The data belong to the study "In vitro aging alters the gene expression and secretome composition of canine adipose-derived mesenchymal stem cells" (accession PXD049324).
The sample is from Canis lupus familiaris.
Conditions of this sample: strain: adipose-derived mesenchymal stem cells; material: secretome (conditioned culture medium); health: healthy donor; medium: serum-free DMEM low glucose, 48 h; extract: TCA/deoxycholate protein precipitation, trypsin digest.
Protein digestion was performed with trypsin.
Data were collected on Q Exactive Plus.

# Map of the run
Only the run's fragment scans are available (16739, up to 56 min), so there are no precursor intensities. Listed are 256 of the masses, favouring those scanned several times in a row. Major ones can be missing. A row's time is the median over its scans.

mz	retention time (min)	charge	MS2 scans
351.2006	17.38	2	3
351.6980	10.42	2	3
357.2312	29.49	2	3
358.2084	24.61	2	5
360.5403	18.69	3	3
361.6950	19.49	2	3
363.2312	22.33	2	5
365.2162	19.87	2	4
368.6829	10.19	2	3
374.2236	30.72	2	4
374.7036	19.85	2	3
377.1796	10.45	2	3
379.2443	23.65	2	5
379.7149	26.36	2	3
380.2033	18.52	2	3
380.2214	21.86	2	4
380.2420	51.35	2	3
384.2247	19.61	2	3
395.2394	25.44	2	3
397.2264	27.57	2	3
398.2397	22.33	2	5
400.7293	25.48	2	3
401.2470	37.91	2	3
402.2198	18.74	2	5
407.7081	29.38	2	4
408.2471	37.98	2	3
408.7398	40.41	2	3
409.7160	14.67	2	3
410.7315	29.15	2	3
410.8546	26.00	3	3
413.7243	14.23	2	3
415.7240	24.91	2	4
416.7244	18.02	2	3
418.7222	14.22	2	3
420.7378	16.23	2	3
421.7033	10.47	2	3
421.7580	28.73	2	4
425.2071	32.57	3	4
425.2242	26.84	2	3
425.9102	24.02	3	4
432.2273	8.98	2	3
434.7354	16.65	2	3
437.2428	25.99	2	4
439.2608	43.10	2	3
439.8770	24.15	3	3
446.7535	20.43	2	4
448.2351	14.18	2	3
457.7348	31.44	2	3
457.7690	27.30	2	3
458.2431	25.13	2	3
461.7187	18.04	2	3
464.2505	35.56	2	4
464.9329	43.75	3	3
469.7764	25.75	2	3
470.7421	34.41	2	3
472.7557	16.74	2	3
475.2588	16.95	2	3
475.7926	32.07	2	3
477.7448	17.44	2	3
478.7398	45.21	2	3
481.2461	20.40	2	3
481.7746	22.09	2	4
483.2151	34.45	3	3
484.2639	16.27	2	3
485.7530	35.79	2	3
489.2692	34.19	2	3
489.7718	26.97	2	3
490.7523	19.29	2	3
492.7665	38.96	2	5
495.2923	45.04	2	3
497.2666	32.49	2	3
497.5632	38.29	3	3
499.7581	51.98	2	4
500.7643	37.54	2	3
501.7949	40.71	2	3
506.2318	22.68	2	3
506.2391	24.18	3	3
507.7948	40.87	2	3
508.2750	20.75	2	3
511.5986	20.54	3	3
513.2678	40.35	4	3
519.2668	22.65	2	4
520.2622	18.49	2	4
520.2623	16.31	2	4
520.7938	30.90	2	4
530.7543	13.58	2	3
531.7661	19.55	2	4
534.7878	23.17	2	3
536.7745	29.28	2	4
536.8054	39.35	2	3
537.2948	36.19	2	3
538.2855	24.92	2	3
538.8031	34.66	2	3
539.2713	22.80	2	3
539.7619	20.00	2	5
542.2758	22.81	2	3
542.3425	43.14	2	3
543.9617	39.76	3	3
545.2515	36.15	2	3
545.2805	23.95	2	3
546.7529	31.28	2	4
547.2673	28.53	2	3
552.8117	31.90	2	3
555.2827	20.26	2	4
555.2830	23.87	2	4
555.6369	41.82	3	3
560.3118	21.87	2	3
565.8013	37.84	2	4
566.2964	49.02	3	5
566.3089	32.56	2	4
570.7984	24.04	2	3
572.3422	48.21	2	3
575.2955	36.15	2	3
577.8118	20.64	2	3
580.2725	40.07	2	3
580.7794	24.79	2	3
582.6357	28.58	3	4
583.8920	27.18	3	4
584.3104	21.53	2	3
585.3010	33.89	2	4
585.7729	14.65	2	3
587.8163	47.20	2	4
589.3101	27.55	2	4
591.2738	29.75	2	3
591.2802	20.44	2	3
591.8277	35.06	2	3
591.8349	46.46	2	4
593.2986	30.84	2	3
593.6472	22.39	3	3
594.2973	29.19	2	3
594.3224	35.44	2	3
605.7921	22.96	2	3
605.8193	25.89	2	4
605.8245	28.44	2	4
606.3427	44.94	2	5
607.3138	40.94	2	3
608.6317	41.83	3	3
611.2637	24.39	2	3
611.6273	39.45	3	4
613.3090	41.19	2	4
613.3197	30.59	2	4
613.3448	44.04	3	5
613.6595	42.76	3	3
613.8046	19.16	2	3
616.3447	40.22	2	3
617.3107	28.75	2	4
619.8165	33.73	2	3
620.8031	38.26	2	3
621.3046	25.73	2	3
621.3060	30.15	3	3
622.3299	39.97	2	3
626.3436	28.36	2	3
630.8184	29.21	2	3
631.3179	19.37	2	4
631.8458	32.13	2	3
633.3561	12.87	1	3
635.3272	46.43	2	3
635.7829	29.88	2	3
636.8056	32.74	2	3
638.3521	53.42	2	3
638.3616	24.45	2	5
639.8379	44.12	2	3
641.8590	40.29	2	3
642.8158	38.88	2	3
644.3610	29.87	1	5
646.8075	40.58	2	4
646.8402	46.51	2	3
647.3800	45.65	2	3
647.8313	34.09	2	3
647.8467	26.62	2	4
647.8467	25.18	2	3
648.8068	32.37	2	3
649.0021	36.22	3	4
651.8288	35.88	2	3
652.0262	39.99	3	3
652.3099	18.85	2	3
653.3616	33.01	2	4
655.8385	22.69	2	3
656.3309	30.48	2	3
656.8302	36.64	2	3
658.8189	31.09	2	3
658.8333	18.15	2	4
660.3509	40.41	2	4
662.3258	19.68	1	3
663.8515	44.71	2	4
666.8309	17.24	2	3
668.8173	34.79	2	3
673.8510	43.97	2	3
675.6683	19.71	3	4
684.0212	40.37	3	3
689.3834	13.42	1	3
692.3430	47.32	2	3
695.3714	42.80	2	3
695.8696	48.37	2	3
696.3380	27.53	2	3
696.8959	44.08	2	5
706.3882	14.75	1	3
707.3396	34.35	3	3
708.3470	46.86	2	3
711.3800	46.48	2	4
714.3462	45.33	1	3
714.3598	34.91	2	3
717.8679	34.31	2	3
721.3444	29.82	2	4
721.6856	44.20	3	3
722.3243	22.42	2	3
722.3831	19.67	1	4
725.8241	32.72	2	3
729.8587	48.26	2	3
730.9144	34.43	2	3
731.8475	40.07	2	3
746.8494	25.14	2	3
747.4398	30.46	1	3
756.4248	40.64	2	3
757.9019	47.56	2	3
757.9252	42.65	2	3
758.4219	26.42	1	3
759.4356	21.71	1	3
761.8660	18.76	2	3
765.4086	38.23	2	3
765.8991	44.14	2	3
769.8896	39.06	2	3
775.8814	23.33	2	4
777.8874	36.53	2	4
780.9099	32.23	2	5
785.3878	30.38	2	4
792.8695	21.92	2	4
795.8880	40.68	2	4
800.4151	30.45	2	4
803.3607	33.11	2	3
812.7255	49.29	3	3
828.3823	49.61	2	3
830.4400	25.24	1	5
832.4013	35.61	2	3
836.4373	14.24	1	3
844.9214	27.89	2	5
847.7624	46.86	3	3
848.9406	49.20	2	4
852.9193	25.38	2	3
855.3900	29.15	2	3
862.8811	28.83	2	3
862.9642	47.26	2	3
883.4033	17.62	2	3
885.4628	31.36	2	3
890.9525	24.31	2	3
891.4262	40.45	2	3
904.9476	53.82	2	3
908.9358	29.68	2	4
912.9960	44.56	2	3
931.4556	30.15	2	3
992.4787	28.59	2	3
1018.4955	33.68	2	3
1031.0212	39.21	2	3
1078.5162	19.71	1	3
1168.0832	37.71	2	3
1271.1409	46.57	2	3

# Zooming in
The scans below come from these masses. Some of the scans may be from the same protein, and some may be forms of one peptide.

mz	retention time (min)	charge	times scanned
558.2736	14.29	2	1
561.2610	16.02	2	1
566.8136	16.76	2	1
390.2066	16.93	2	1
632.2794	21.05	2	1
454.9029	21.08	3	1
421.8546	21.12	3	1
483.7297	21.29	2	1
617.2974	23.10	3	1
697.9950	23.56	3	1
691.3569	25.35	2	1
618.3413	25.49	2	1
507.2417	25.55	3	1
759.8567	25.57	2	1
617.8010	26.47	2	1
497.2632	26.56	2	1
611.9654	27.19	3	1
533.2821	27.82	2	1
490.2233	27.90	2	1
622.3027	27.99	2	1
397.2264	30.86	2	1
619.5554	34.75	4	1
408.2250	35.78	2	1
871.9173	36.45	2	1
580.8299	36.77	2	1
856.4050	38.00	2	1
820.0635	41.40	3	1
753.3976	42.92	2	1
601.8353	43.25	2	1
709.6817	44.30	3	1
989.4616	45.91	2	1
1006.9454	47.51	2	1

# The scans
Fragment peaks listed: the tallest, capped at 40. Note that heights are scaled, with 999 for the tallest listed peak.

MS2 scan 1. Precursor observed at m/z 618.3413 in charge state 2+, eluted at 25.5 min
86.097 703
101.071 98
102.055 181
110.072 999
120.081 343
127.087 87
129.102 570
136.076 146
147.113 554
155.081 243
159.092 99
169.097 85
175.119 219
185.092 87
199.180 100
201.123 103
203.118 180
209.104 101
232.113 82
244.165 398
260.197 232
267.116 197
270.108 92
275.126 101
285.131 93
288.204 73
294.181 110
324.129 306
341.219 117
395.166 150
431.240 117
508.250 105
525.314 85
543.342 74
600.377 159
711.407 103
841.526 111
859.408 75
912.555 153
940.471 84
Candidates: {"EGHALQGPSVLK": "almost certain"}
Source protein: Sushi, von Willebrand factor type A, EGF and pentraxin domain-containing protein 1 (A0A8C0N073)
Identified fragments: 110.07 [immonium H], 86.10 [immonium L/I], 129.10 [y1-H2O], 147.11 [y1], 324.13 [b3], 155.08 [internal-GP], 260.20 [y2], 102.06 [a1], 600.38 [y6], 912.56 [y9], 395.17 [b4], 841.53 [y8], 508.25 [b5], 711.41 [y7-NH3], 209.10 [internal-HA], 101.07 [immonium Q], 185.09 [internal-PS], 127.09 [internal-GP-CO], 525.31 [y10^2+], 859.41 [b9-H2O], 543.34 [y5]

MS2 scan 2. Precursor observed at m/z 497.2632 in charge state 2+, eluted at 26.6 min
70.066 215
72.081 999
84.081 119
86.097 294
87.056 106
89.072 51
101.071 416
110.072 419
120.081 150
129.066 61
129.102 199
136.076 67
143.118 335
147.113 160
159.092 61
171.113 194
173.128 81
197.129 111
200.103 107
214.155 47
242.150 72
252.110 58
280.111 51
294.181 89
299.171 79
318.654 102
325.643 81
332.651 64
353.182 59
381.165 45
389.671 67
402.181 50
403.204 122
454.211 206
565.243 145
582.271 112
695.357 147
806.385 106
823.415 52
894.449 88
Candidates: {"VAQIQC(+57.02)FK": "almost certain"}
Source protein: Sushi, von Willebrand factor type A, EGF and pentraxin domain-containing protein 1 (A0A8C0N073)
Identified fragments: 72.08 [immonium V], 101.07 [immonium Q], 143.12 [a2], 86.10 [immonium L/I], 454.21 [y3], 129.10 [y1-H2O], 171.11 [b2], 147.11 [y1], 120.08 [immonium F], 695.36 [y5], 565.24 [y4-NH3], 84.08 [immonium K-NH3], 582.27 [y4], 200.10 [internal-AQ], 806.39 [y6-NH3], 294.18 [y2], 894.45 [y7], 299.17 [b3], 242.15 [internal-QI], 823.42 [y6], 402.18 [internal-IQC(+57.02)], 214.16 [internal-QI-CO]

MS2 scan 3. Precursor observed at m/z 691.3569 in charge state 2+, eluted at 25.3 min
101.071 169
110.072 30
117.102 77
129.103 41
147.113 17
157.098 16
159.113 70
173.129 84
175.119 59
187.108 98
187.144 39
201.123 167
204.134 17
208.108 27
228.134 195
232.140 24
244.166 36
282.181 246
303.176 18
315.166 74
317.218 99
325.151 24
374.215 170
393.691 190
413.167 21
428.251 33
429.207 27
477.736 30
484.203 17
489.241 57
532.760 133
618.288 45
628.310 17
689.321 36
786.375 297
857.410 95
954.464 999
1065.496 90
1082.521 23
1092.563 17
Candidates: {"LSVQPAPAEDAAGR": "almost certain"}
Source protein: Sushi, von Willebrand factor type A, EGF and pentraxin domain-containing protein 1 (A0A8C0N073)
Identified fragments: 954.46 [y10], 786.38 [y8], 282.18 [b3-H2O], 228.13 [internal-VQ], 393.69 [y8^2+], 374.22 [y4], 101.07 [immonium Q], 201.12 [b2], 532.76 [y11-H2O^2+], 187.11 [internal-SV], 857.41 [y9], 1065.50 [y11-NH3], 173.13 [a2], 315.17 [internal-SVQ], 159.11 [internal-SV-CO], 175.12 [y1], 489.24 [y5], 618.29 [y6], 689.32 [y7], 428.25 [b4], 477.74 [y10^2+], 429.21 [y9^2+], 232.14 [y2], 1082.52 [y11], 413.17 [internal-PAED], 303.18 [y3], 484.20 [internal-PAEDA]

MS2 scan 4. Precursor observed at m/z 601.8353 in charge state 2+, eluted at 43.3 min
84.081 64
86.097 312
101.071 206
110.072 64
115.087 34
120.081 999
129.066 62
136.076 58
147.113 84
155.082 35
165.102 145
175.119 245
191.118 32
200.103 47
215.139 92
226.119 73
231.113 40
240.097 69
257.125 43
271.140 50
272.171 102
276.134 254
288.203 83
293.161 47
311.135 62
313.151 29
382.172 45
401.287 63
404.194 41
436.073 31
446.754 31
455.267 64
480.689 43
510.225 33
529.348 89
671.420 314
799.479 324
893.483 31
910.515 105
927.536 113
Candidates: {"GAFQQAAQILR": "almost certain"}
Source protein: Sushi, von Willebrand factor type A, EGF and pentraxin domain-containing protein 1 (A0A8C0N073)
Identified fragments: 120.08 [immonium F], 799.48 [y7], 671.42 [y6], 86.10 [immonium L/I], 276.13 [b3], 175.12 [y1], 101.07 [a2], 927.54 [y8], 910.52 [y8-NH3], 529.35 [y4], 288.20 [y2], 401.29 [y3], 129.07 [b2], 271.14 [internal-QAA], 200.10 [internal-QA], 257.13 [internal-QQ], 404.19 [b4]

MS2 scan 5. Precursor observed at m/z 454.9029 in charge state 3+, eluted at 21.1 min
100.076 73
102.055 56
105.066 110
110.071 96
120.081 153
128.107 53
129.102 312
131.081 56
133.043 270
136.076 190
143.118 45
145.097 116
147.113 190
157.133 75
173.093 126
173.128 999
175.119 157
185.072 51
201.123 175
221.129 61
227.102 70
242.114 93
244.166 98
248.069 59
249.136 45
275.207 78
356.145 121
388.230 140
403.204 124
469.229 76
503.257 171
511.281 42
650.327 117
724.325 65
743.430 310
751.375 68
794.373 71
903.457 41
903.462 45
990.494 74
Candidates: {"SLATSC(+57.02)PEELKK": "almost certain"}
Source protein: Sushi, von Willebrand factor type A, EGF and pentraxin domain-containing protein 1 (A0A8C0N073)
Identified fragments: 173.13 [a2], 129.10 [y1-H2O], 743.43 [y6], 133.04 [immonium C(cam)], 147.11 [y1], 201.12 [b2], 356.15 [internal-PEE], 244.17 [a3], 275.21 [y2], 469.23 [internal-PEEL], 990.49 [y8], 102.06 [immonium E], 903.46 [y7]

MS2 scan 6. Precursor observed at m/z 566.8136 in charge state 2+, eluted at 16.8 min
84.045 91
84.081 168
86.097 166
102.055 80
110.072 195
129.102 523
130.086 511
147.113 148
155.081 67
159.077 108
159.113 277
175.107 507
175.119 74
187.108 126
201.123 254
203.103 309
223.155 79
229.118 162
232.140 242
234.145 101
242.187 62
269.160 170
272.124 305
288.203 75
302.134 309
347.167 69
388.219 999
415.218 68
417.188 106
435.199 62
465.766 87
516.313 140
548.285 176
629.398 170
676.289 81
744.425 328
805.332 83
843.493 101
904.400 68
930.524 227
Candidates: {"TTSVDLKPGSK": "almost certain"}
Source protein: Sushi, von Willebrand factor type A, EGF and pentraxin domain-containing protein 1 (A0A8C0N073)
Identified fragments: 388.22 [y4], 129.10 [y1-H2O], 130.09 [y1-NH3], 175.11 [a2], 744.43 [y7], 302.13 [internal-SVD], 203.10 [b2], 272.12 [b3-H2O], 159.11 [internal-SV-CO], 201.12 [internal-DL-CO], 930.52 [y9], 629.40 [y6], 84.08 [immonium K-NH3], 86.10 [immonium L/I], 229.12 [internal-DL], 147.11 [y1], 516.31 [y5], 187.11 [internal-SV], 234.15 [y2], 843.49 [y8], 465.77 [y9^2+], 415.22 [internal-SVDL], 155.08 [internal-PG], 242.19 [internal-LK]

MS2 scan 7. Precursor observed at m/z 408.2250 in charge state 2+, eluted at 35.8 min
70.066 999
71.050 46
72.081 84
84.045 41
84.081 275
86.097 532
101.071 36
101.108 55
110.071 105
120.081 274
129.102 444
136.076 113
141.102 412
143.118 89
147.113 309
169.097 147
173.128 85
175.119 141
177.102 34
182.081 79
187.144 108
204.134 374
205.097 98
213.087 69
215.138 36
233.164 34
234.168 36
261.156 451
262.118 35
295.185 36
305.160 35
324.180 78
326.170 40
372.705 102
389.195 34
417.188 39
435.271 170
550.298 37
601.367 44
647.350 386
Candidates: {"APPDLFR": "almost certain"}
Source protein: Calpain-2 catalytic subunit (CAPN2, A0A8C0SUD0)
Identified fragments: 70.07 [immonium P], 86.10 [immonium L/I], 141.10 [a2], 647.35 [y5], 120.08 [immonium F], 435.27 [y3], 169.10 [b2], 175.12 [y1], 372.71 [y6^2+], 324.18 [y5^2+], 213.09 [internal-PD], 326.17 [internal-PDL], 550.30 [y4], 305.16 [y2-NH3]

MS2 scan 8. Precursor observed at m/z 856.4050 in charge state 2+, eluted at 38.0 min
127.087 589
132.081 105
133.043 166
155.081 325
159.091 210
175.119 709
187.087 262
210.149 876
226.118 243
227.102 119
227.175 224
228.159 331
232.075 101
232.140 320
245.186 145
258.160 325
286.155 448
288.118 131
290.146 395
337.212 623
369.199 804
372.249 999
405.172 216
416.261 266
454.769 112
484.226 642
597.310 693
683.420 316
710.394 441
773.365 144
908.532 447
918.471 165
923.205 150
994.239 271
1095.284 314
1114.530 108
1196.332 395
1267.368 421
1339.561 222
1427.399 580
Candidates: {"ELEPEAAEEAVENGPK": "about even", "PGDPGPSRC(+57.02)SGAQRGGR": "less likely"}
Another sequence also explains some of the peaks.
Source protein: Golgi resident protein GCP60 (ACBD3, A0A8C0SB69), if the peptide is right
Identified fragments, assuming the first: 1114.53 [y11]

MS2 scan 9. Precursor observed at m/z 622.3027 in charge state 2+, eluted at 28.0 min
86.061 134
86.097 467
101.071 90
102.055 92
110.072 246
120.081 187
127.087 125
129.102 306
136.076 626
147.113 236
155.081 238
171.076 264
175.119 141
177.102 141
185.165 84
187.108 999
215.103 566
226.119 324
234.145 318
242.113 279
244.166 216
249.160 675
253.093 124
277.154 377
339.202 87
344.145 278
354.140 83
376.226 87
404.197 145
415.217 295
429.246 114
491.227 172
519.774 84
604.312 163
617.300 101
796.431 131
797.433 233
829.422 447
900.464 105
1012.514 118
Candidates: {"DVEAPQISC(+57.02)PK": "almost certain"}
Source protein: Sushi, von Willebrand factor type A, EGF and pentraxin domain-containing protein 1 (A0A8C0N073)
Identified fragments: 187.11 [a2], 215.10 [b2], 86.10 [immonium L/I], 829.42 [y7], 226.12 [internal-PQ], 129.10 [y1-H2O], 415.22 [y7^2+], 344.15 [b3], 147.11 [y1], 244.17 [y2], 491.23 [y4], 604.31 [y5], 404.20 [y3], 900.46 [y8], 102.06 [immonium E], 101.07 [immonium Q], 339.20 [internal-PQI]

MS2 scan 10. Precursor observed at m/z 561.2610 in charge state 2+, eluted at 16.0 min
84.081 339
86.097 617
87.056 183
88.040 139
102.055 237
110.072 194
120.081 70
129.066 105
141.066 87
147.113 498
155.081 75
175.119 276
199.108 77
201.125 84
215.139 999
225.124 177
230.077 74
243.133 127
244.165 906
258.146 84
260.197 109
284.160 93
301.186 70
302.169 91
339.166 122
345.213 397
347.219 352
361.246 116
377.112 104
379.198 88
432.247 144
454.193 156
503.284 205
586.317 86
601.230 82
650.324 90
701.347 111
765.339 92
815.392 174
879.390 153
Candidates: {"ELNDM(+15.99)ASTPK": "almost certain"}
Source protein: Sushi, von Willebrand factor type A, EGF and pentraxin domain-containing protein 1 (A0A8C0N073)
Identified fragments: 215.14 [a2], 244.17 [y2], 86.10 [immonium L/I], 147.11 [y1], 345.21 [y3], 84.08 [immonium K-NH3], 102.06 [a1], 503.28 [y5], 87.06 [immonium N], 225.12 [b2-H2O], 815.39 [y8-CH4SO], 454.19 [b4-H2O], 879.39 [y8], 432.25 [y4], 88.04 [immonium D], 243.13 [b2], 339.17 [b3-H2O], 701.35 [y7-CH4SO], 377.11 [internal-NDM(+15.99)], 765.34 [y7], 650.32 [y6], 586.32 [y6-CH4SO], 601.23 [b5-H2O], 199.11 [internal-TP], 230.08 [internal-ND]

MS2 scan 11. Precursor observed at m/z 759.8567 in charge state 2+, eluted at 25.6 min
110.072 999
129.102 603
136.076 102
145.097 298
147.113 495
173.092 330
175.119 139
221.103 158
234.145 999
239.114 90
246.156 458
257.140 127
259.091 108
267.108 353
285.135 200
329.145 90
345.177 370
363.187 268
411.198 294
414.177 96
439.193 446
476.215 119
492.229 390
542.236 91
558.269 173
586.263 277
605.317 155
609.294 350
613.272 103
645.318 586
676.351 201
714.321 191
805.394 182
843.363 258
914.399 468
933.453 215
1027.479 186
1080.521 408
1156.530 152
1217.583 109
Candidates: {"TAEHFQEAIEESK": "almost certain"}
Source protein: 45 kDa calcium-binding protein (A0A8C0LTK1)
Identified fragments: 110.07 [immonium H], 234.15 [y2], 129.10 [y1-H2O], 147.11 [y1], 914.40 [b8], 439.19 [b4], 1080.52 [y9], 492.23 [y4], 345.18 [y3-H2O], 267.11 [internal-EH], 609.29 [y10^2+], 173.09 [b2], 145.10 [a2], 411.20 [a4], 586.26 [b5], 363.19 [y3], 843.36 [b7], 933.45 [y8], 676.35 [y6], 285.14 [internal-HF], 714.32 [b6], 1027.48 [b9], 805.39 [y7], 558.27 [a5], 605.32 [y5], 1156.53 [b10], 257.14 [internal-HF-CO], 476.22 [internal-FQEA], 1217.58 [y10], 259.09 [internal-EE], 414.18 [internal-EHF], 542.24 [internal-EHFQ], 239.11 [internal-EH-CO], 329.15 [internal-QEA]

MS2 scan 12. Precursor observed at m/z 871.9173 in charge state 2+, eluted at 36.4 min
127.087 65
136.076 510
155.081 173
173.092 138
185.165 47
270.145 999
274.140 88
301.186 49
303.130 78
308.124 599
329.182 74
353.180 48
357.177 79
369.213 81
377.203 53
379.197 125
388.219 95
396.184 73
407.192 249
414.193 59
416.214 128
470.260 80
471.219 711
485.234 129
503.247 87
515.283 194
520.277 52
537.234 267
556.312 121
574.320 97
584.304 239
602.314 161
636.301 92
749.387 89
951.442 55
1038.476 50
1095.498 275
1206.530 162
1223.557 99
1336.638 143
Candidates: {"SGYVIQGSSDLVC(+57.02)TEK": "almost certain"}
Source protein: Sushi, von Willebrand factor type A, EGF and pentraxin domain-containing protein 1 (A0A8C0N073)
Identified fragments: 308.12 [b3], 136.08 [immonium Y], 1095.50 [y10], 537.23 [y4], 407.19 [b4], 1206.53 [y11-NH3], 1336.64 [y12], 379.20 [a4], 1223.56 [y11], 636.30 [y5], 749.39 [y6], 951.44 [y8], 377.20 [y3], 520.28 [b5], 1038.48 [y9]

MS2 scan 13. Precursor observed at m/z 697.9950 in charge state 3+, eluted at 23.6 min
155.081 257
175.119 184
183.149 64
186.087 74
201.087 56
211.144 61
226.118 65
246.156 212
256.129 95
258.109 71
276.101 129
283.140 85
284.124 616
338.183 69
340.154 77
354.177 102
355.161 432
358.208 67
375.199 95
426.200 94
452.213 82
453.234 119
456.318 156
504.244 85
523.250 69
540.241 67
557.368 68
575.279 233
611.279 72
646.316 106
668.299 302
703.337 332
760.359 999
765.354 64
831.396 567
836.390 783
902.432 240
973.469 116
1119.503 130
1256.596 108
Candidates: {"GPGAAGEQPAPGEAAAGGAAEEAR": "almost certain"}
Source protein: Golgi resident protein GCP60 (ACBD3, A0A8C0SB69)
Identified fragments: 760.36 [y8], 836.39 [b10], 284.12 [internal-PGE], 831.40 [y9], 355.16 [internal-EQP], 703.34 [y7], 668.30 [b8], 155.08 [b2], 902.43 [y10], 575.28 [y5], 246.16 [y2], 175.12 [y1], 1119.50 [b13], 973.47 [y11], 1256.60 [y14], 646.32 [y6], 354.18 [b5], 375.20 [y3], 426.20 [internal-EQPA], 504.24 [y4], 283.14 [b4], 452.21 [internal-PAPGE], 186.09 [internal-AGG], 258.11 [internal-EQ], 523.25 [internal-PAPGEA], 540.24 [b7], 226.12 [internal-QP], 765.35 [b9], 201.09 [internal-EA]

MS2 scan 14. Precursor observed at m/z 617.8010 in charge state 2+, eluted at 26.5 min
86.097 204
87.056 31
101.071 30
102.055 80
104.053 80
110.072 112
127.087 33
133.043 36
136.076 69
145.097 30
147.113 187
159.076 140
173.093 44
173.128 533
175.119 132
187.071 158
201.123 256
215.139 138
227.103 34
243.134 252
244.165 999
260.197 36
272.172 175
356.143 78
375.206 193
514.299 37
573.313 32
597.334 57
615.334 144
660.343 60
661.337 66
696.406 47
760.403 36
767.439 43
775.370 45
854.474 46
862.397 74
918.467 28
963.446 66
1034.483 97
Relative to scan 5, this peptide measures about 128.10 Da lighter. Recurring here: that scan's b2 and y1. Moved by the same mass: scan 5's y6 to 615.33 (y5 here), y7 to 775.37 (y6 here), y8 to 862.40 (y7 here).
Candidates: {"SLATSC(+57.02)PEELK": "almost certain"}
Source protein: Sushi, von Willebrand factor type A, EGF and pentraxin domain-containing protein 1 (A0A8C0N073)
Identified fragments: 244.17 [a3], 173.13 [a2], 201.12 [b2], 243.13 [internal-EL], 86.10 [immonium L/I], 147.11 [y1], 615.33 [y5], 215.14 [internal-EL-CO], 1034.48 [y9], 102.06 [immonium E], 356.14 [internal-PEE], 862.40 [y7], 963.45 [y8], 775.37 [y6], 173.09 [internal-AT], 133.04 [immonium C(cam)], 260.20 [y2], 227.10 [internal-PE], 145.10 [internal-AT-CO]

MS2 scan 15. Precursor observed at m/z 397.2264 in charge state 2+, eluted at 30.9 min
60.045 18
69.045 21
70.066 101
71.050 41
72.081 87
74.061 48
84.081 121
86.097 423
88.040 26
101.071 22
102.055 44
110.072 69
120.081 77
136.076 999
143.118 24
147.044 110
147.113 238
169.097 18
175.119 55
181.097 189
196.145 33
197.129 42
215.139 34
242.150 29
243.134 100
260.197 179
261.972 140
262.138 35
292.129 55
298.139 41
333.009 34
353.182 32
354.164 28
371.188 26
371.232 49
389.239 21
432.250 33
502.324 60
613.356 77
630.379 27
Candidates: {"YAGLLEK": "about even", "SGFLELK": "less likely"}
Another sequence also explains some of the peaks.
Identified fragments, assuming the first: 136.08 [immonium Y], 86.10 [immonium L/I], 147.11 [y1], 84.08 [immonium K-NH3], 243.13 [internal-LE], 613.36 [y6-NH3], 502.32 [y4], 292.13 [b3], 371.23 [y3-H2O], 102.06 [immonium E], 215.14 [internal-LE-CO], 242.15 [internal-AGL], 630.38 [y6], 389.24 [y3]

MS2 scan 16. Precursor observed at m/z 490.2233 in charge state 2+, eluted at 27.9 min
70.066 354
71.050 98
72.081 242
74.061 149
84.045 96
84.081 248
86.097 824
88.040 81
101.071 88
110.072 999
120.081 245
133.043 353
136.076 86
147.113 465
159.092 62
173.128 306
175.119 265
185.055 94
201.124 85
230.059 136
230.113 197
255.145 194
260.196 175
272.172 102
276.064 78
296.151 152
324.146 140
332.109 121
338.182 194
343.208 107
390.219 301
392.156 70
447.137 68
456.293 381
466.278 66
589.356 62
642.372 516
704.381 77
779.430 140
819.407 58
Candidates: {"C(+57.02)DDTDLLK": "almost certain"}
Source protein: Sushi, von Willebrand factor type A, EGF and pentraxin domain-containing protein 1 (A0A8C0N073)
Identified fragments: 86.10 [immonium L/I], 147.11 [y1], 133.04 [a1], 84.08 [immonium K-NH3], 260.20 [y2], 74.06 [immonium T], 332.11 [internal-DDT], 88.04 [immonium D], 276.06 [b2], 704.38 [y6], 447.14 [internal-DDTD], 589.36 [y5], 819.41 [y7]

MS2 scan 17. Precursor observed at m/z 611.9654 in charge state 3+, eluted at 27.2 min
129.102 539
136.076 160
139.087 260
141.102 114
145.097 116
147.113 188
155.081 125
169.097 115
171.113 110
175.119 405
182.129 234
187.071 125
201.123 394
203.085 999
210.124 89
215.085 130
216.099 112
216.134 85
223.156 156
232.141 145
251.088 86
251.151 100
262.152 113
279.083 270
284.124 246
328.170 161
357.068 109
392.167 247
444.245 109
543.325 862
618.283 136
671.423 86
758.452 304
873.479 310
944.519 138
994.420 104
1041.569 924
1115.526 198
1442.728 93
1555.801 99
Candidates: {"M(+15.99)MLGETNPADSKPGTIR": "about even", "MM(+15.99)LGETNPADSKPGTIR": "less likely"}
Localization is not certain.
Source protein: Nucleoside diphosphate kinase B (NME2, Q50KA8)
Identified fragments, assuming the first: 1041.57 [y10], 543.33 [y5], 175.12 [y1], 873.48 [y8], 758.45 [y7], 279.08 [b2], 392.17 [b3], 284.12 [internal-PAD], 328.17 [b3-CH4SO], 944.52 [y9], 215.09 [b2-CH4SO], 155.08 [internal-PG], 187.07 [internal-GE], 169.10 [internal-PA], 141.10 [internal-PA-CO], 216.10 [internal-TN], 171.11 [internal-LG], 1555.80 [y15], 1442.73 [y14], 251.09 [a2], 671.42 [y6], 216.13 [internal-SK]

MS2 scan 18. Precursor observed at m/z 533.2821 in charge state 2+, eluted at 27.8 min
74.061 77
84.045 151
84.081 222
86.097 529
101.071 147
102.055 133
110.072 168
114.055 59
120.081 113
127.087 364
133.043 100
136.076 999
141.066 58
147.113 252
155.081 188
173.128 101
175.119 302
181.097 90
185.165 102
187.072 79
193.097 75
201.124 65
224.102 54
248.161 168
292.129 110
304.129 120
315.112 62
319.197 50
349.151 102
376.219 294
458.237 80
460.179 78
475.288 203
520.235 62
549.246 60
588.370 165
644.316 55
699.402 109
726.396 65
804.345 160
Candidates: {"EGYQLVGATK": "almost certain"}
Source protein: Sushi, von Willebrand factor type A, EGF and pentraxin domain-containing protein 1 (A0A8C0N073)
Identified fragments: 136.08 [immonium Y], 86.10 [immonium L/I], 376.22 [y4], 147.11 [y1], 84.08 [immonium K-NH3], 475.29 [y5], 248.16 [y2], 588.37 [y6], 84.05 [immonium E-H2O], 101.07 [immonium Q], 102.06 [a1], 292.13 [internal-YQ], 699.40 [y7-NH3], 349.15 [internal-GYQ], 187.07 [b2], 460.18 [b4-H2O], 74.06 [immonium T], 319.20 [y3]

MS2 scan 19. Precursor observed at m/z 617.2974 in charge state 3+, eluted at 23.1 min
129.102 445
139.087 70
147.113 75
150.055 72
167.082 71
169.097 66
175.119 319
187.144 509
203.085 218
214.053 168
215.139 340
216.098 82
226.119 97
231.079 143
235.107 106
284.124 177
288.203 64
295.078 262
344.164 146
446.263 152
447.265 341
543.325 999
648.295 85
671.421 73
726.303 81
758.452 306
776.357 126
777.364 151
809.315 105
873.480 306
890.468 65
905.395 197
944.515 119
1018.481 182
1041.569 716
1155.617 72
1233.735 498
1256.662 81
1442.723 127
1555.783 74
Candidates: {"M(+15.99)M(+15.99)LGETNPADSKPGTIR": "almost certain"}
Source protein: Nucleoside diphosphate kinase B (NME2, Q50KA8)
Identified fragments: 543.33 [y5], 1041.57 [y10], 175.12 [y1], 873.48 [y8], 758.45 [y7], 295.08 [b2], 284.12 [internal-PAD], 344.16 [b3-CH4SO], 231.08 [b2-CH4SO], 1442.72 [y14], 944.52 [y9], 809.32 [b7], 216.10 [internal-TN], 1256.66 [y12], 671.42 [y6], 1155.62 [y11], 169.10 [internal-PA], 288.20 [y2]
Looks chimeric with: TLIEQTNEER, 2+, precursor 616.81. Ions: 215.14 [b2], 648.30 [y5], 776.36 [y6], 905.40 [y7], 1018.48 [y8]

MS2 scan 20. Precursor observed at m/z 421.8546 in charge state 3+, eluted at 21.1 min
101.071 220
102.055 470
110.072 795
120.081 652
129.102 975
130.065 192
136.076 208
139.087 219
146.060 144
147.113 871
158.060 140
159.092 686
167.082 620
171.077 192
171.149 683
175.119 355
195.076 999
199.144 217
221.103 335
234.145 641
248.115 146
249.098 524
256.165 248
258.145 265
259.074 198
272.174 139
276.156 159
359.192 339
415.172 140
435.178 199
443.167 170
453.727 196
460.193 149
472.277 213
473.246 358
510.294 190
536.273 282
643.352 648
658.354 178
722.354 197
Candidates: {"EM(+15.99)QHWIM(+15.99)EK": "almost certain"}
Source protein: 45 kDa calcium-binding protein (A0A8C0LTK1)
Identified fragments: 129.10 [y1-H2O], 147.11 [y1], 110.07 [immonium H], 159.09 [immonium W], 102.06 [a1], 359.19 [y3-CH4SO], 536.27 [y4], 258.15 [y2-H2O], 101.07 [immonium Q], 472.28 [y4-CH4SO], 259.07 [b2-H2O], 722.35 [y5], 658.35 [y5-CH4SO], 276.16 [y2]

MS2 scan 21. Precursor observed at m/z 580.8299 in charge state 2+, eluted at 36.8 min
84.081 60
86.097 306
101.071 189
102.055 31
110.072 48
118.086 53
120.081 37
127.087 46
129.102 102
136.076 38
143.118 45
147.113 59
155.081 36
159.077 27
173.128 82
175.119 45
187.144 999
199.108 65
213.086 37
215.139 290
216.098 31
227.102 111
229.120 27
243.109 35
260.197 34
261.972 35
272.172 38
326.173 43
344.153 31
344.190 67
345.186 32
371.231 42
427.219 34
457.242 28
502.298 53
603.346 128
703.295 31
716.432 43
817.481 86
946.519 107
Candidates: {"TLETITNQLK": "almost certain"}
Source protein: Sushi, von Willebrand factor type A, EGF and pentraxin domain-containing protein 1 (A0A8C0N073)
Identified fragments: 187.14 [a2], 86.10 [immonium L/I], 215.14 [b2], 101.07 [immonium Q], 603.35 [y5], 946.52 [y8], 129.10 [y1-H2O], 817.48 [y7], 84.08 [immonium K-NH3], 147.11 [y1], 502.30 [y4], 326.17 [b3-H2O], 716.43 [y6], 371.23 [y3-NH3], 243.11 [internal-NQ], 260.20 [y2], 427.22 [b4-H2O], 216.10 [internal-TN], 102.06 [immonium E], 457.24 [internal-ITNQ]

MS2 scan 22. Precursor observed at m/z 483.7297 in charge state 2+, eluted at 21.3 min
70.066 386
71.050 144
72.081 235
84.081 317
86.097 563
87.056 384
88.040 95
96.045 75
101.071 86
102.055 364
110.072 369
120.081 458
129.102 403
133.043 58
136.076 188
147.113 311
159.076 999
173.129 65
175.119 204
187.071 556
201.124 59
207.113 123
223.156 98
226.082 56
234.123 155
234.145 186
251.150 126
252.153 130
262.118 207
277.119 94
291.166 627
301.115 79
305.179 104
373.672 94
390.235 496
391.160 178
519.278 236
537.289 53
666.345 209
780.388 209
Candidates: {"GENFEVGSK": "almost certain"}
Source protein: Sushi, von Willebrand factor type A, EGF and pentraxin domain-containing protein 1 (A0A8C0N073)
Identified fragments: 159.08 [a2], 291.17 [y3], 187.07 [b2], 390.24 [y4], 120.08 [immonium F], 129.10 [y1-H2O], 87.06 [immonium N], 102.06 [immonium E], 84.08 [immonium K-NH3], 147.11 [y1], 519.28 [y5], 72.08 [immonium V], 780.39 [y7], 666.35 [y6], 262.12 [internal-NF], 234.15 [y2], 391.16 [internal-ENF], 234.12 [internal-NF-CO], 277.12 [internal-FE], 301.12 [b3]

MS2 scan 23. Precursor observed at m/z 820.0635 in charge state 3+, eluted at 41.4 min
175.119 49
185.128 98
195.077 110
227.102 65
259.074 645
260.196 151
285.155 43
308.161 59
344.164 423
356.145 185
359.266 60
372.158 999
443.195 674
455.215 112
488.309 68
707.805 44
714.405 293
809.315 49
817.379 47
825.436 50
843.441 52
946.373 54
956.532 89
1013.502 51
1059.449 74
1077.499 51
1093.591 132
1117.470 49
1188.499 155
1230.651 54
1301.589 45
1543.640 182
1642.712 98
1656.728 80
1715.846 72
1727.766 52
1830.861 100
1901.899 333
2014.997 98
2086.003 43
Candidates: {"QMIAIADENQNHHLEPEEVLK": "highly likely"}
Source protein: 45 kDa calcium-binding protein (A0A8C0LTK1)
Identified fragments: 1901.90 [y16], 714.41 [y6], 356.15 [internal-EPE], 260.20 [y2], 1093.59 [y9], 455.22 [internal-PEEV], 1830.86 [y15], 2015.00 [y17], 956.53 [y8], 1715.85 [y14], 488.31 [y4], 359.27 [y3], 1230.65 [y10], 843.44 [y7], 1727.77 [b15-NH3], 825.44 [y7-H2O], 2086.00 [y18]

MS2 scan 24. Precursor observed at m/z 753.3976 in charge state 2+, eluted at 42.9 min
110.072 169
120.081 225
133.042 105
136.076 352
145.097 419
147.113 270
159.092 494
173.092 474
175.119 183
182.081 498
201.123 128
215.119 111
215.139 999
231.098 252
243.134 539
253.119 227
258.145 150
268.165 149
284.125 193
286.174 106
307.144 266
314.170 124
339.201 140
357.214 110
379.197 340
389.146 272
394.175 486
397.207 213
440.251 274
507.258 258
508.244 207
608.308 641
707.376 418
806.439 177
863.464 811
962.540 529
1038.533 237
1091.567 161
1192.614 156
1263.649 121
Candidates: {"ELATEVGVVTLSC(+57.02)K": "almost certain"}
Source protein: Sushi, von Willebrand factor type A, EGF and pentraxin domain-containing protein 1 (A0A8C0N073)
Identified fragments: 215.14 [a2], 863.46 [y8], 608.31 [y5], 243.13 [b2], 962.54 [y9], 394.18 [y3], 173.09 [internal-AT], 145.10 [internal-AT-CO], 707.38 [y6], 147.11 [y1], 307.14 [y2], 507.26 [y4], 231.10 [internal-TE], 397.21 [b4-H2O], 806.44 [y7], 1091.57 [y10], 1192.61 [y11], 201.12 [internal-VT], 314.17 [b3], 1263.65 [y12], 357.21 [internal-GVVT], 286.17 [a3], 133.04 [immonium C(cam)]

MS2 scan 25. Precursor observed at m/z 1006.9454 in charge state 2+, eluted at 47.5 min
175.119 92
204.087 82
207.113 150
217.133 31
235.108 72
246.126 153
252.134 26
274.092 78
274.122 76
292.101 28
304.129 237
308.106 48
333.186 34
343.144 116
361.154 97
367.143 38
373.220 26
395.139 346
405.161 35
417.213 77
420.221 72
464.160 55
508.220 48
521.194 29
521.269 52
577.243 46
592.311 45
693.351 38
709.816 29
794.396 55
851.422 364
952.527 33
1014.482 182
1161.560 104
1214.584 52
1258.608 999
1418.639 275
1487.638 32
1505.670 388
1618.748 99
Candidates: {"SFC(+57.02)LSC(+57.02)PFYGTTATSGTR": "almost certain"}
Source protein: Sushi, von Willebrand factor type A, EGF and pentraxin domain-containing protein 1 (A0A8C0N073)
Identified fragments: 1258.61 [y12], 1505.67 [y14], 851.42 [y9], 395.14 [b3], 1418.64 [y13], 1014.48 [y10], 246.13 [internal-C(+57.02)L-CO], 207.11 [a2], 343.14 [internal-C(+57.02)LS-H2O], 1161.56 [y11], 1618.75 [y15], 361.15 [internal-C(+57.02)LS], 175.12 [y1], 417.21 [y9-H2O^2+], 274.12 [internal-C(+57.02)L], 235.11 [b2], 420.22 [y4], 794.40 [y8], 521.27 [y5], 308.11 [internal-FC(+57.02)], 508.22 [b4], 577.24 [b5-H2O], 592.31 [y6], 693.35 [y7], 367.14 [a3], 405.16 [internal-C(+57.02)PF], 333.19 [y3], 709.82 [y13^2+]

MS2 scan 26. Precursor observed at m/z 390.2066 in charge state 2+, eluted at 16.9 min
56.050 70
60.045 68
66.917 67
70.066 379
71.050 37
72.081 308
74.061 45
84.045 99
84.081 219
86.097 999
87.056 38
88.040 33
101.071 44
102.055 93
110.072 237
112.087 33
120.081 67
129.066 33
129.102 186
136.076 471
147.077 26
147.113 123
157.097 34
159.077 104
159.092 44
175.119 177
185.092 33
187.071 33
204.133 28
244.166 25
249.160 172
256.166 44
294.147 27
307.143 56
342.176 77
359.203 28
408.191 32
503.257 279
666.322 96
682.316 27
Candidates: {"LYGSPSR": "about even"}
Source protein: Sushi, von Willebrand factor type A, EGF and pentraxin domain-containing protein 1 (A0A8C0N073), if the peptide is right
Identified fragments: 86.10 [immonium L/I], 136.08 [immonium Y], 70.07 [immonium P], 503.26 [y5], 175.12 [y1], 249.16 [a2], 666.32 [y6], 342.18 [y3-NH3], 60.05 [immonium S], 157.10 [internal-SP-CO], 112.09 [immonium R-NH3], 185.09 [internal-SP], 359.20 [y3]

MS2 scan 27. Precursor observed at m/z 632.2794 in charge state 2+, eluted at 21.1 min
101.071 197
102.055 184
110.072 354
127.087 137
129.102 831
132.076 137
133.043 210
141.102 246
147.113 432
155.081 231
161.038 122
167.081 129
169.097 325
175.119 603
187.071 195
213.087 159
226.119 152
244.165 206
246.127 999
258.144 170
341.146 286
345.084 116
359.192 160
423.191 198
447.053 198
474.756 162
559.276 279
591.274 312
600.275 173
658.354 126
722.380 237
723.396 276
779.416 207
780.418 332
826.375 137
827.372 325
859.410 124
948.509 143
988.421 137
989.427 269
Candidates: {"EM(+15.99)QHWIM(+15.99)EK": "highly likely"}
Source protein: 45 kDa calcium-binding protein (A0A8C0LTK1)
Identified fragments: 129.10 [y1-H2O], 147.11 [y1], 110.07 [immonium H], 341.15 [b3-CH4SO], 423.19 [y3], 101.07 [immonium Q], 102.06 [a1], 600.28 [prec-CH4SO^2+], 258.14 [y2-H2O], 359.19 [y3-CH4SO], 213.09 [b2-CH4SO], 658.35 [y5-CH4SO], 859.41 [y6]

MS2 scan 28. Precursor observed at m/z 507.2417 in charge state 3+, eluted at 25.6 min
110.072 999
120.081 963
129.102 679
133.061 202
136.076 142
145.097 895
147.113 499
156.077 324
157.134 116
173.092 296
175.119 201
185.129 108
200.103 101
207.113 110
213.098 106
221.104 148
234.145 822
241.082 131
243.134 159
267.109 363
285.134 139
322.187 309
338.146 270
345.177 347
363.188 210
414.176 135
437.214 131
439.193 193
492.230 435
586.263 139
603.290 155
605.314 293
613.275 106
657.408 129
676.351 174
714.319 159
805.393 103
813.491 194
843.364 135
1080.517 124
Candidates: {"TAEHFQEAIEESK isolated at M+1": "almost certain"}
Source protein: 45 kDa calcium-binding protein (A0A8C0LTK1)
Identified fragments: 110.07 [immonium H], 120.08 [immonium F], 145.10 [a2], 234.15 [y2], 129.10 [y1-H2O], 147.11 [y1], 492.23 [y4], 267.11 [internal-EH], 345.18 [y3-H2O], 173.09 [b2], 605.31 [y5], 338.15 [internal-AEH], 363.19 [y3], 439.19 [b4], 676.35 [y6], 714.32 [b6], 243.13 [internal-IE], 285.13 [internal-HF], 586.26 [b5], 414.18 [internal-EHF], 843.36 [b7], 1080.52 [y9], 157.13 [internal-AI-CO], 185.13 [internal-AI], 805.39 [y7]

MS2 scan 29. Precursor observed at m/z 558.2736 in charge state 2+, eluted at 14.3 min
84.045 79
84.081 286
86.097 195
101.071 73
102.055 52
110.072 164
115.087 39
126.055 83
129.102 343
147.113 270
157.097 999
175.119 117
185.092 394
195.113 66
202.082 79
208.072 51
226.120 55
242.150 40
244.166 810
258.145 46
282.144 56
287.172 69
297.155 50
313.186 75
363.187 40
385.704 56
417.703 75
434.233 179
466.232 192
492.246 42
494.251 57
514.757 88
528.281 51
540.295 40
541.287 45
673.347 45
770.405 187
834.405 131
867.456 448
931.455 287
Candidates: {"SPPPM(+15.99)QVSEK": "almost certain"}
Source protein: Sushi, von Willebrand factor type A, EGF and pentraxin domain-containing protein 1 (A0A8C0N073)
Identified fragments: 157.10 [a2], 867.46 [y8-CH4SO], 185.09 [b2], 129.10 [y1-H2O], 931.46 [y8], 84.08 [immonium K-NH3], 147.11 [y1], 466.23 [y8^2+], 770.41 [y7-CH4SO], 434.23 [y8-CH4SO^2+], 834.41 [y7], 514.76 [y9^2+], 84.05 [immonium E-H2O], 417.70 [y7^2+], 101.07 [immonium Q], 282.14 [b3], 385.70 [y7-CH4SO^2+], 102.06 [immonium E], 258.15 [y2-H2O], 673.35 [y6-CH4SO], 363.19 [y3]

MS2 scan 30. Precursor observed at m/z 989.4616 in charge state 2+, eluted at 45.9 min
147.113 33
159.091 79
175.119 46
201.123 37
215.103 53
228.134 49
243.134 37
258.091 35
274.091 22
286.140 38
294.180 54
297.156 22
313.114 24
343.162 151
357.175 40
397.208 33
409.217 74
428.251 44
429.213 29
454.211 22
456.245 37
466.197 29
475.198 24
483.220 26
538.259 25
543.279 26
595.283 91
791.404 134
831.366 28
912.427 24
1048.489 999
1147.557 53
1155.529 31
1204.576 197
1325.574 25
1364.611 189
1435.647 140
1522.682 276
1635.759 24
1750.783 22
Candidates: {"GAVDISAC(+57.02)GVPC(+57.02)PVGEFSR": "almost certain"}
Source protein: Sushi, von Willebrand factor type A, EGF and pentraxin domain-containing protein 1 (A0A8C0N073)
Identified fragments: 1048.49 [y9], 1522.68 [y14], 1204.58 [y11], 1364.61 [y12], 343.16 [b4], 1435.65 [y13], 791.40 [y7], 595.28 [y5], 409.22 [y3], 1147.56 [y10], 215.10 [internal-VD], 228.13 [b3], 175.12 [y1], 428.25 [a5], 286.14 [internal-AVD], 201.12 [internal-IS], 456.25 [b5], 258.09 [internal-PC(+57.02)], 831.37 [b9], 543.28 [b6], 538.26 [y4], 912.43 [b10-H2O], 1635.76 [y15], 454.21 [internal-VPC(+57.02)P], 1750.78 [y16]

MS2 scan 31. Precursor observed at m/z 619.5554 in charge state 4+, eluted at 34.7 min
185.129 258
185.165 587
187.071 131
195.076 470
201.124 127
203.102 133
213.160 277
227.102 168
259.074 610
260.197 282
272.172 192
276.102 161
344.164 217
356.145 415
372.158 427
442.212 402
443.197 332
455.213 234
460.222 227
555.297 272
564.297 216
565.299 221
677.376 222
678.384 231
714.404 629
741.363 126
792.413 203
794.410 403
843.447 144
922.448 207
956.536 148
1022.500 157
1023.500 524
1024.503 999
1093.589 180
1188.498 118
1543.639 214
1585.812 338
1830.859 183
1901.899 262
Candidates: {"QM(+15.99)IAIADENQNHHLEPEEVLK isolated at M+1": "highly likely"}
Source protein: 45 kDa calcium-binding protein (A0A8C0LTK1)
Identified fragments: 714.40 [y6], 259.07 [b2-NH3], 372.16 [b3-NH3], 356.15 [internal-EPE], 442.21 [b4-H2O], 443.20 [b4-NH3], 260.20 [y2], 555.30 [b5-H2O], 1901.90 [y16], 455.21 [internal-PEEV], 460.22 [b4], 1830.86 [y15], 1093.59 [y9], 276.10 [b2], 956.54 [y8], 843.45 [y7], 741.36 [b7-H2O]

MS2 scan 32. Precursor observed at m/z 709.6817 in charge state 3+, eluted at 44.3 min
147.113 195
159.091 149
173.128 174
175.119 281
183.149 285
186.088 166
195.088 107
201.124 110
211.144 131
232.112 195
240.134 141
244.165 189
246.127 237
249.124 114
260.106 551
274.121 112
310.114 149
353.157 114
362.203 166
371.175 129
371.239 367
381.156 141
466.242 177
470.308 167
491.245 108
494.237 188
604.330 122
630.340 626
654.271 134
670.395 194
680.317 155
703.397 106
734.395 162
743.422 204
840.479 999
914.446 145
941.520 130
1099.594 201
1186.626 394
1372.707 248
Candidates: {"VC(+57.02)LADGHWSGTTPIC(+57.02)VPVR isolated at M+2": "almost certain"}
Source protein: Sushi, von Willebrand factor type A, EGF and pentraxin domain-containing protein 1 (A0A8C0N073)
Identified fragments: 840.48 [y7], 630.34 [y5], 260.11 [b2], 1186.63 [y11], 371.24 [y3], 183.15 [internal-PI-CO], 175.12 [y1], 1372.71 [y12], 246.13 [internal-C(+57.02)L-CO], 743.42 [y6], 1099.59 [y10], 232.11 [a2], 470.31 [y4], 310.11 [internal-DGH], 159.09 [immonium W], 211.14 [internal-PI], 941.52 [y8], 371.18 [internal-PIC(+57.02)], 274.12 [internal-C(+57.02)L], 195.09 [internal-GH]

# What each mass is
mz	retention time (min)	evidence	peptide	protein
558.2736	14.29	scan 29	SPPPM(+15.99)QVSEK	Sushi, von Willebrand factor type A, EGF and pentraxin domain-containing protein 1 (A0A8C0N073)
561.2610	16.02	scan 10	ELNDM(+15.99)ASTPK	Sushi, von Willebrand factor type A, EGF and pentraxin domain-containing protein 1 (A0A8C0N073)
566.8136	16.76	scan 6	TTSVDLKPGSK	Sushi, von Willebrand factor type A, EGF and pentraxin domain-containing protein 1 (A0A8C0N073)
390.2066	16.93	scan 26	LYGSPSR (uncertain)	Sushi, von Willebrand factor type A, EGF and pentraxin domain-containing protein 1 (A0A8C0N073), if the peptide is right
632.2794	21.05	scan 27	EM(+15.99)QHWIM(+15.99)EK	45 kDa calcium-binding protein (A0A8C0LTK1)
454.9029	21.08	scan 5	SLATSC(+57.02)PEELKK	Sushi, von Willebrand factor type A, EGF and pentraxin domain-containing protein 1 (A0A8C0N073)
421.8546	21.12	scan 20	EM(+15.99)QHWIM(+15.99)EK	45 kDa calcium-binding protein (A0A8C0LTK1)
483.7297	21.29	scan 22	GENFEVGSK	Sushi, von Willebrand factor type A, EGF and pentraxin domain-containing protein 1 (A0A8C0N073)
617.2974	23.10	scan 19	M(+15.99)M(+15.99)LGETNPADSKPGTIR	NME2
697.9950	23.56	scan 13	GPGAAGEQPAPGEAAAGGAAEEAR	ACBD3
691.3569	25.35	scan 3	LSVQPAPAEDAAGR	Sushi, von Willebrand factor type A, EGF and pentraxin domain-containing protein 1 (A0A8C0N073)
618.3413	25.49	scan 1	EGHALQGPSVLK	Sushi, von Willebrand factor type A, EGF and pentraxin domain-containing protein 1 (A0A8C0N073)
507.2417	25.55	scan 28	TAEHFQEAIEESK isolated at M+1	45 kDa calcium-binding protein (A0A8C0LTK1)
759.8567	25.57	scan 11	TAEHFQEAIEESK	45 kDa calcium-binding protein (A0A8C0LTK1)
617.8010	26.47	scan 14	SLATSC(+57.02)PEELK	Sushi, von Willebrand factor type A, EGF and pentraxin domain-containing protein 1 (A0A8C0N073)
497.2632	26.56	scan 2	VAQIQC(+57.02)FK	Sushi, von Willebrand factor type A, EGF and pentraxin domain-containing protein 1 (A0A8C0N073)
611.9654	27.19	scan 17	M(+15.99)MLGETNPADSKPGTIR (site uncertain)	NME2
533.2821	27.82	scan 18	EGYQLVGATK	Sushi, von Willebrand factor type A, EGF and pentraxin domain-containing protein 1 (A0A8C0N073)
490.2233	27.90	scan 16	C(+57.02)DDTDLLK	Sushi, von Willebrand factor type A, EGF and pentraxin domain-containing protein 1 (A0A8C0N073)
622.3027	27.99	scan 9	DVEAPQISC(+57.02)PK	Sushi, von Willebrand factor type A, EGF and pentraxin domain-containing protein 1 (A0A8C0N073)
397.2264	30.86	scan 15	YAGLLEK (only a guess)	-
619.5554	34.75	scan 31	QM(+15.99)IAIADENQNHHLEPEEVLK isolated at M+1	45 kDa calcium-binding protein (A0A8C0LTK1)
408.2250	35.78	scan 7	APPDLFR	CAPN2
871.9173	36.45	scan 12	SGYVIQGSSDLVC(+57.02)TEK	Sushi, von Willebrand factor type A, EGF and pentraxin domain-containing protein 1 (A0A8C0N073)
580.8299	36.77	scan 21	TLETITNQLK	Sushi, von Willebrand factor type A, EGF and pentraxin domain-containing protein 1 (A0A8C0N073)
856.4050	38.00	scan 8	ELEPEAAEEAVENGPK (uncertain)	ACBD3, if the peptide is right
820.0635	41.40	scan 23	QMIAIADENQNHHLEPEEVLK	45 kDa calcium-binding protein (A0A8C0LTK1)
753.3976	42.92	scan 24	ELATEVGVVTLSC(+57.02)K	Sushi, von Willebrand factor type A, EGF and pentraxin domain-containing protein 1 (A0A8C0N073)
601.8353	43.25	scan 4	GAFQQAAQILR	Sushi, von Willebrand factor type A, EGF and pentraxin domain-containing protein 1 (A0A8C0N073)
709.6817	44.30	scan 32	VC(+57.02)LADGHWSGTTPIC(+57.02)VPVR isolated at M+2	Sushi, von Willebrand factor type A, EGF and pentraxin domain-containing protein 1 (A0A8C0N073)
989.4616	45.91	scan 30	GAVDISAC(+57.02)GVPC(+57.02)PVGEFSR	Sushi, von Willebrand factor type A, EGF and pentraxin domain-containing protein 1 (A0A8C0N073)
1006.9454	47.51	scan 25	SFC(+57.02)LSC(+57.02)PFYGTTATSGTR	Sushi, von Willebrand factor type A, EGF and pentraxin domain-containing protein 1 (A0A8C0N073)

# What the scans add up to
- Scans 1, 2, 3, 4, 5, 6, 9, 10, 12, 14, 16, 18, 21, 22, 24, 25, 29, 30 and 32: 19 peptides of Sushi, von Willebrand factor type A, EGF and pentraxin domain-containing protein 1 (A0A8C0N073). These scans cover residues 46-59, 171-181, 230-239, 561-571, 655-664, 809-816, 944-953, 1169-1187, 1208-1225, 1661-1672, 1713-1723, 1887-1896, 2347-2355, 2407-2432, 2941-2959, 3096-3103 and 3161-3176 of its 3640 residues. Scan 26 may belong here too.
- Scans 11, 20, 23, 27, 28 and 31: 3 peptides of 45 kDa calcium-binding protein (A0A8C0LTK1). These scans cover residues 122-143 and 321-341 of its 362 residues.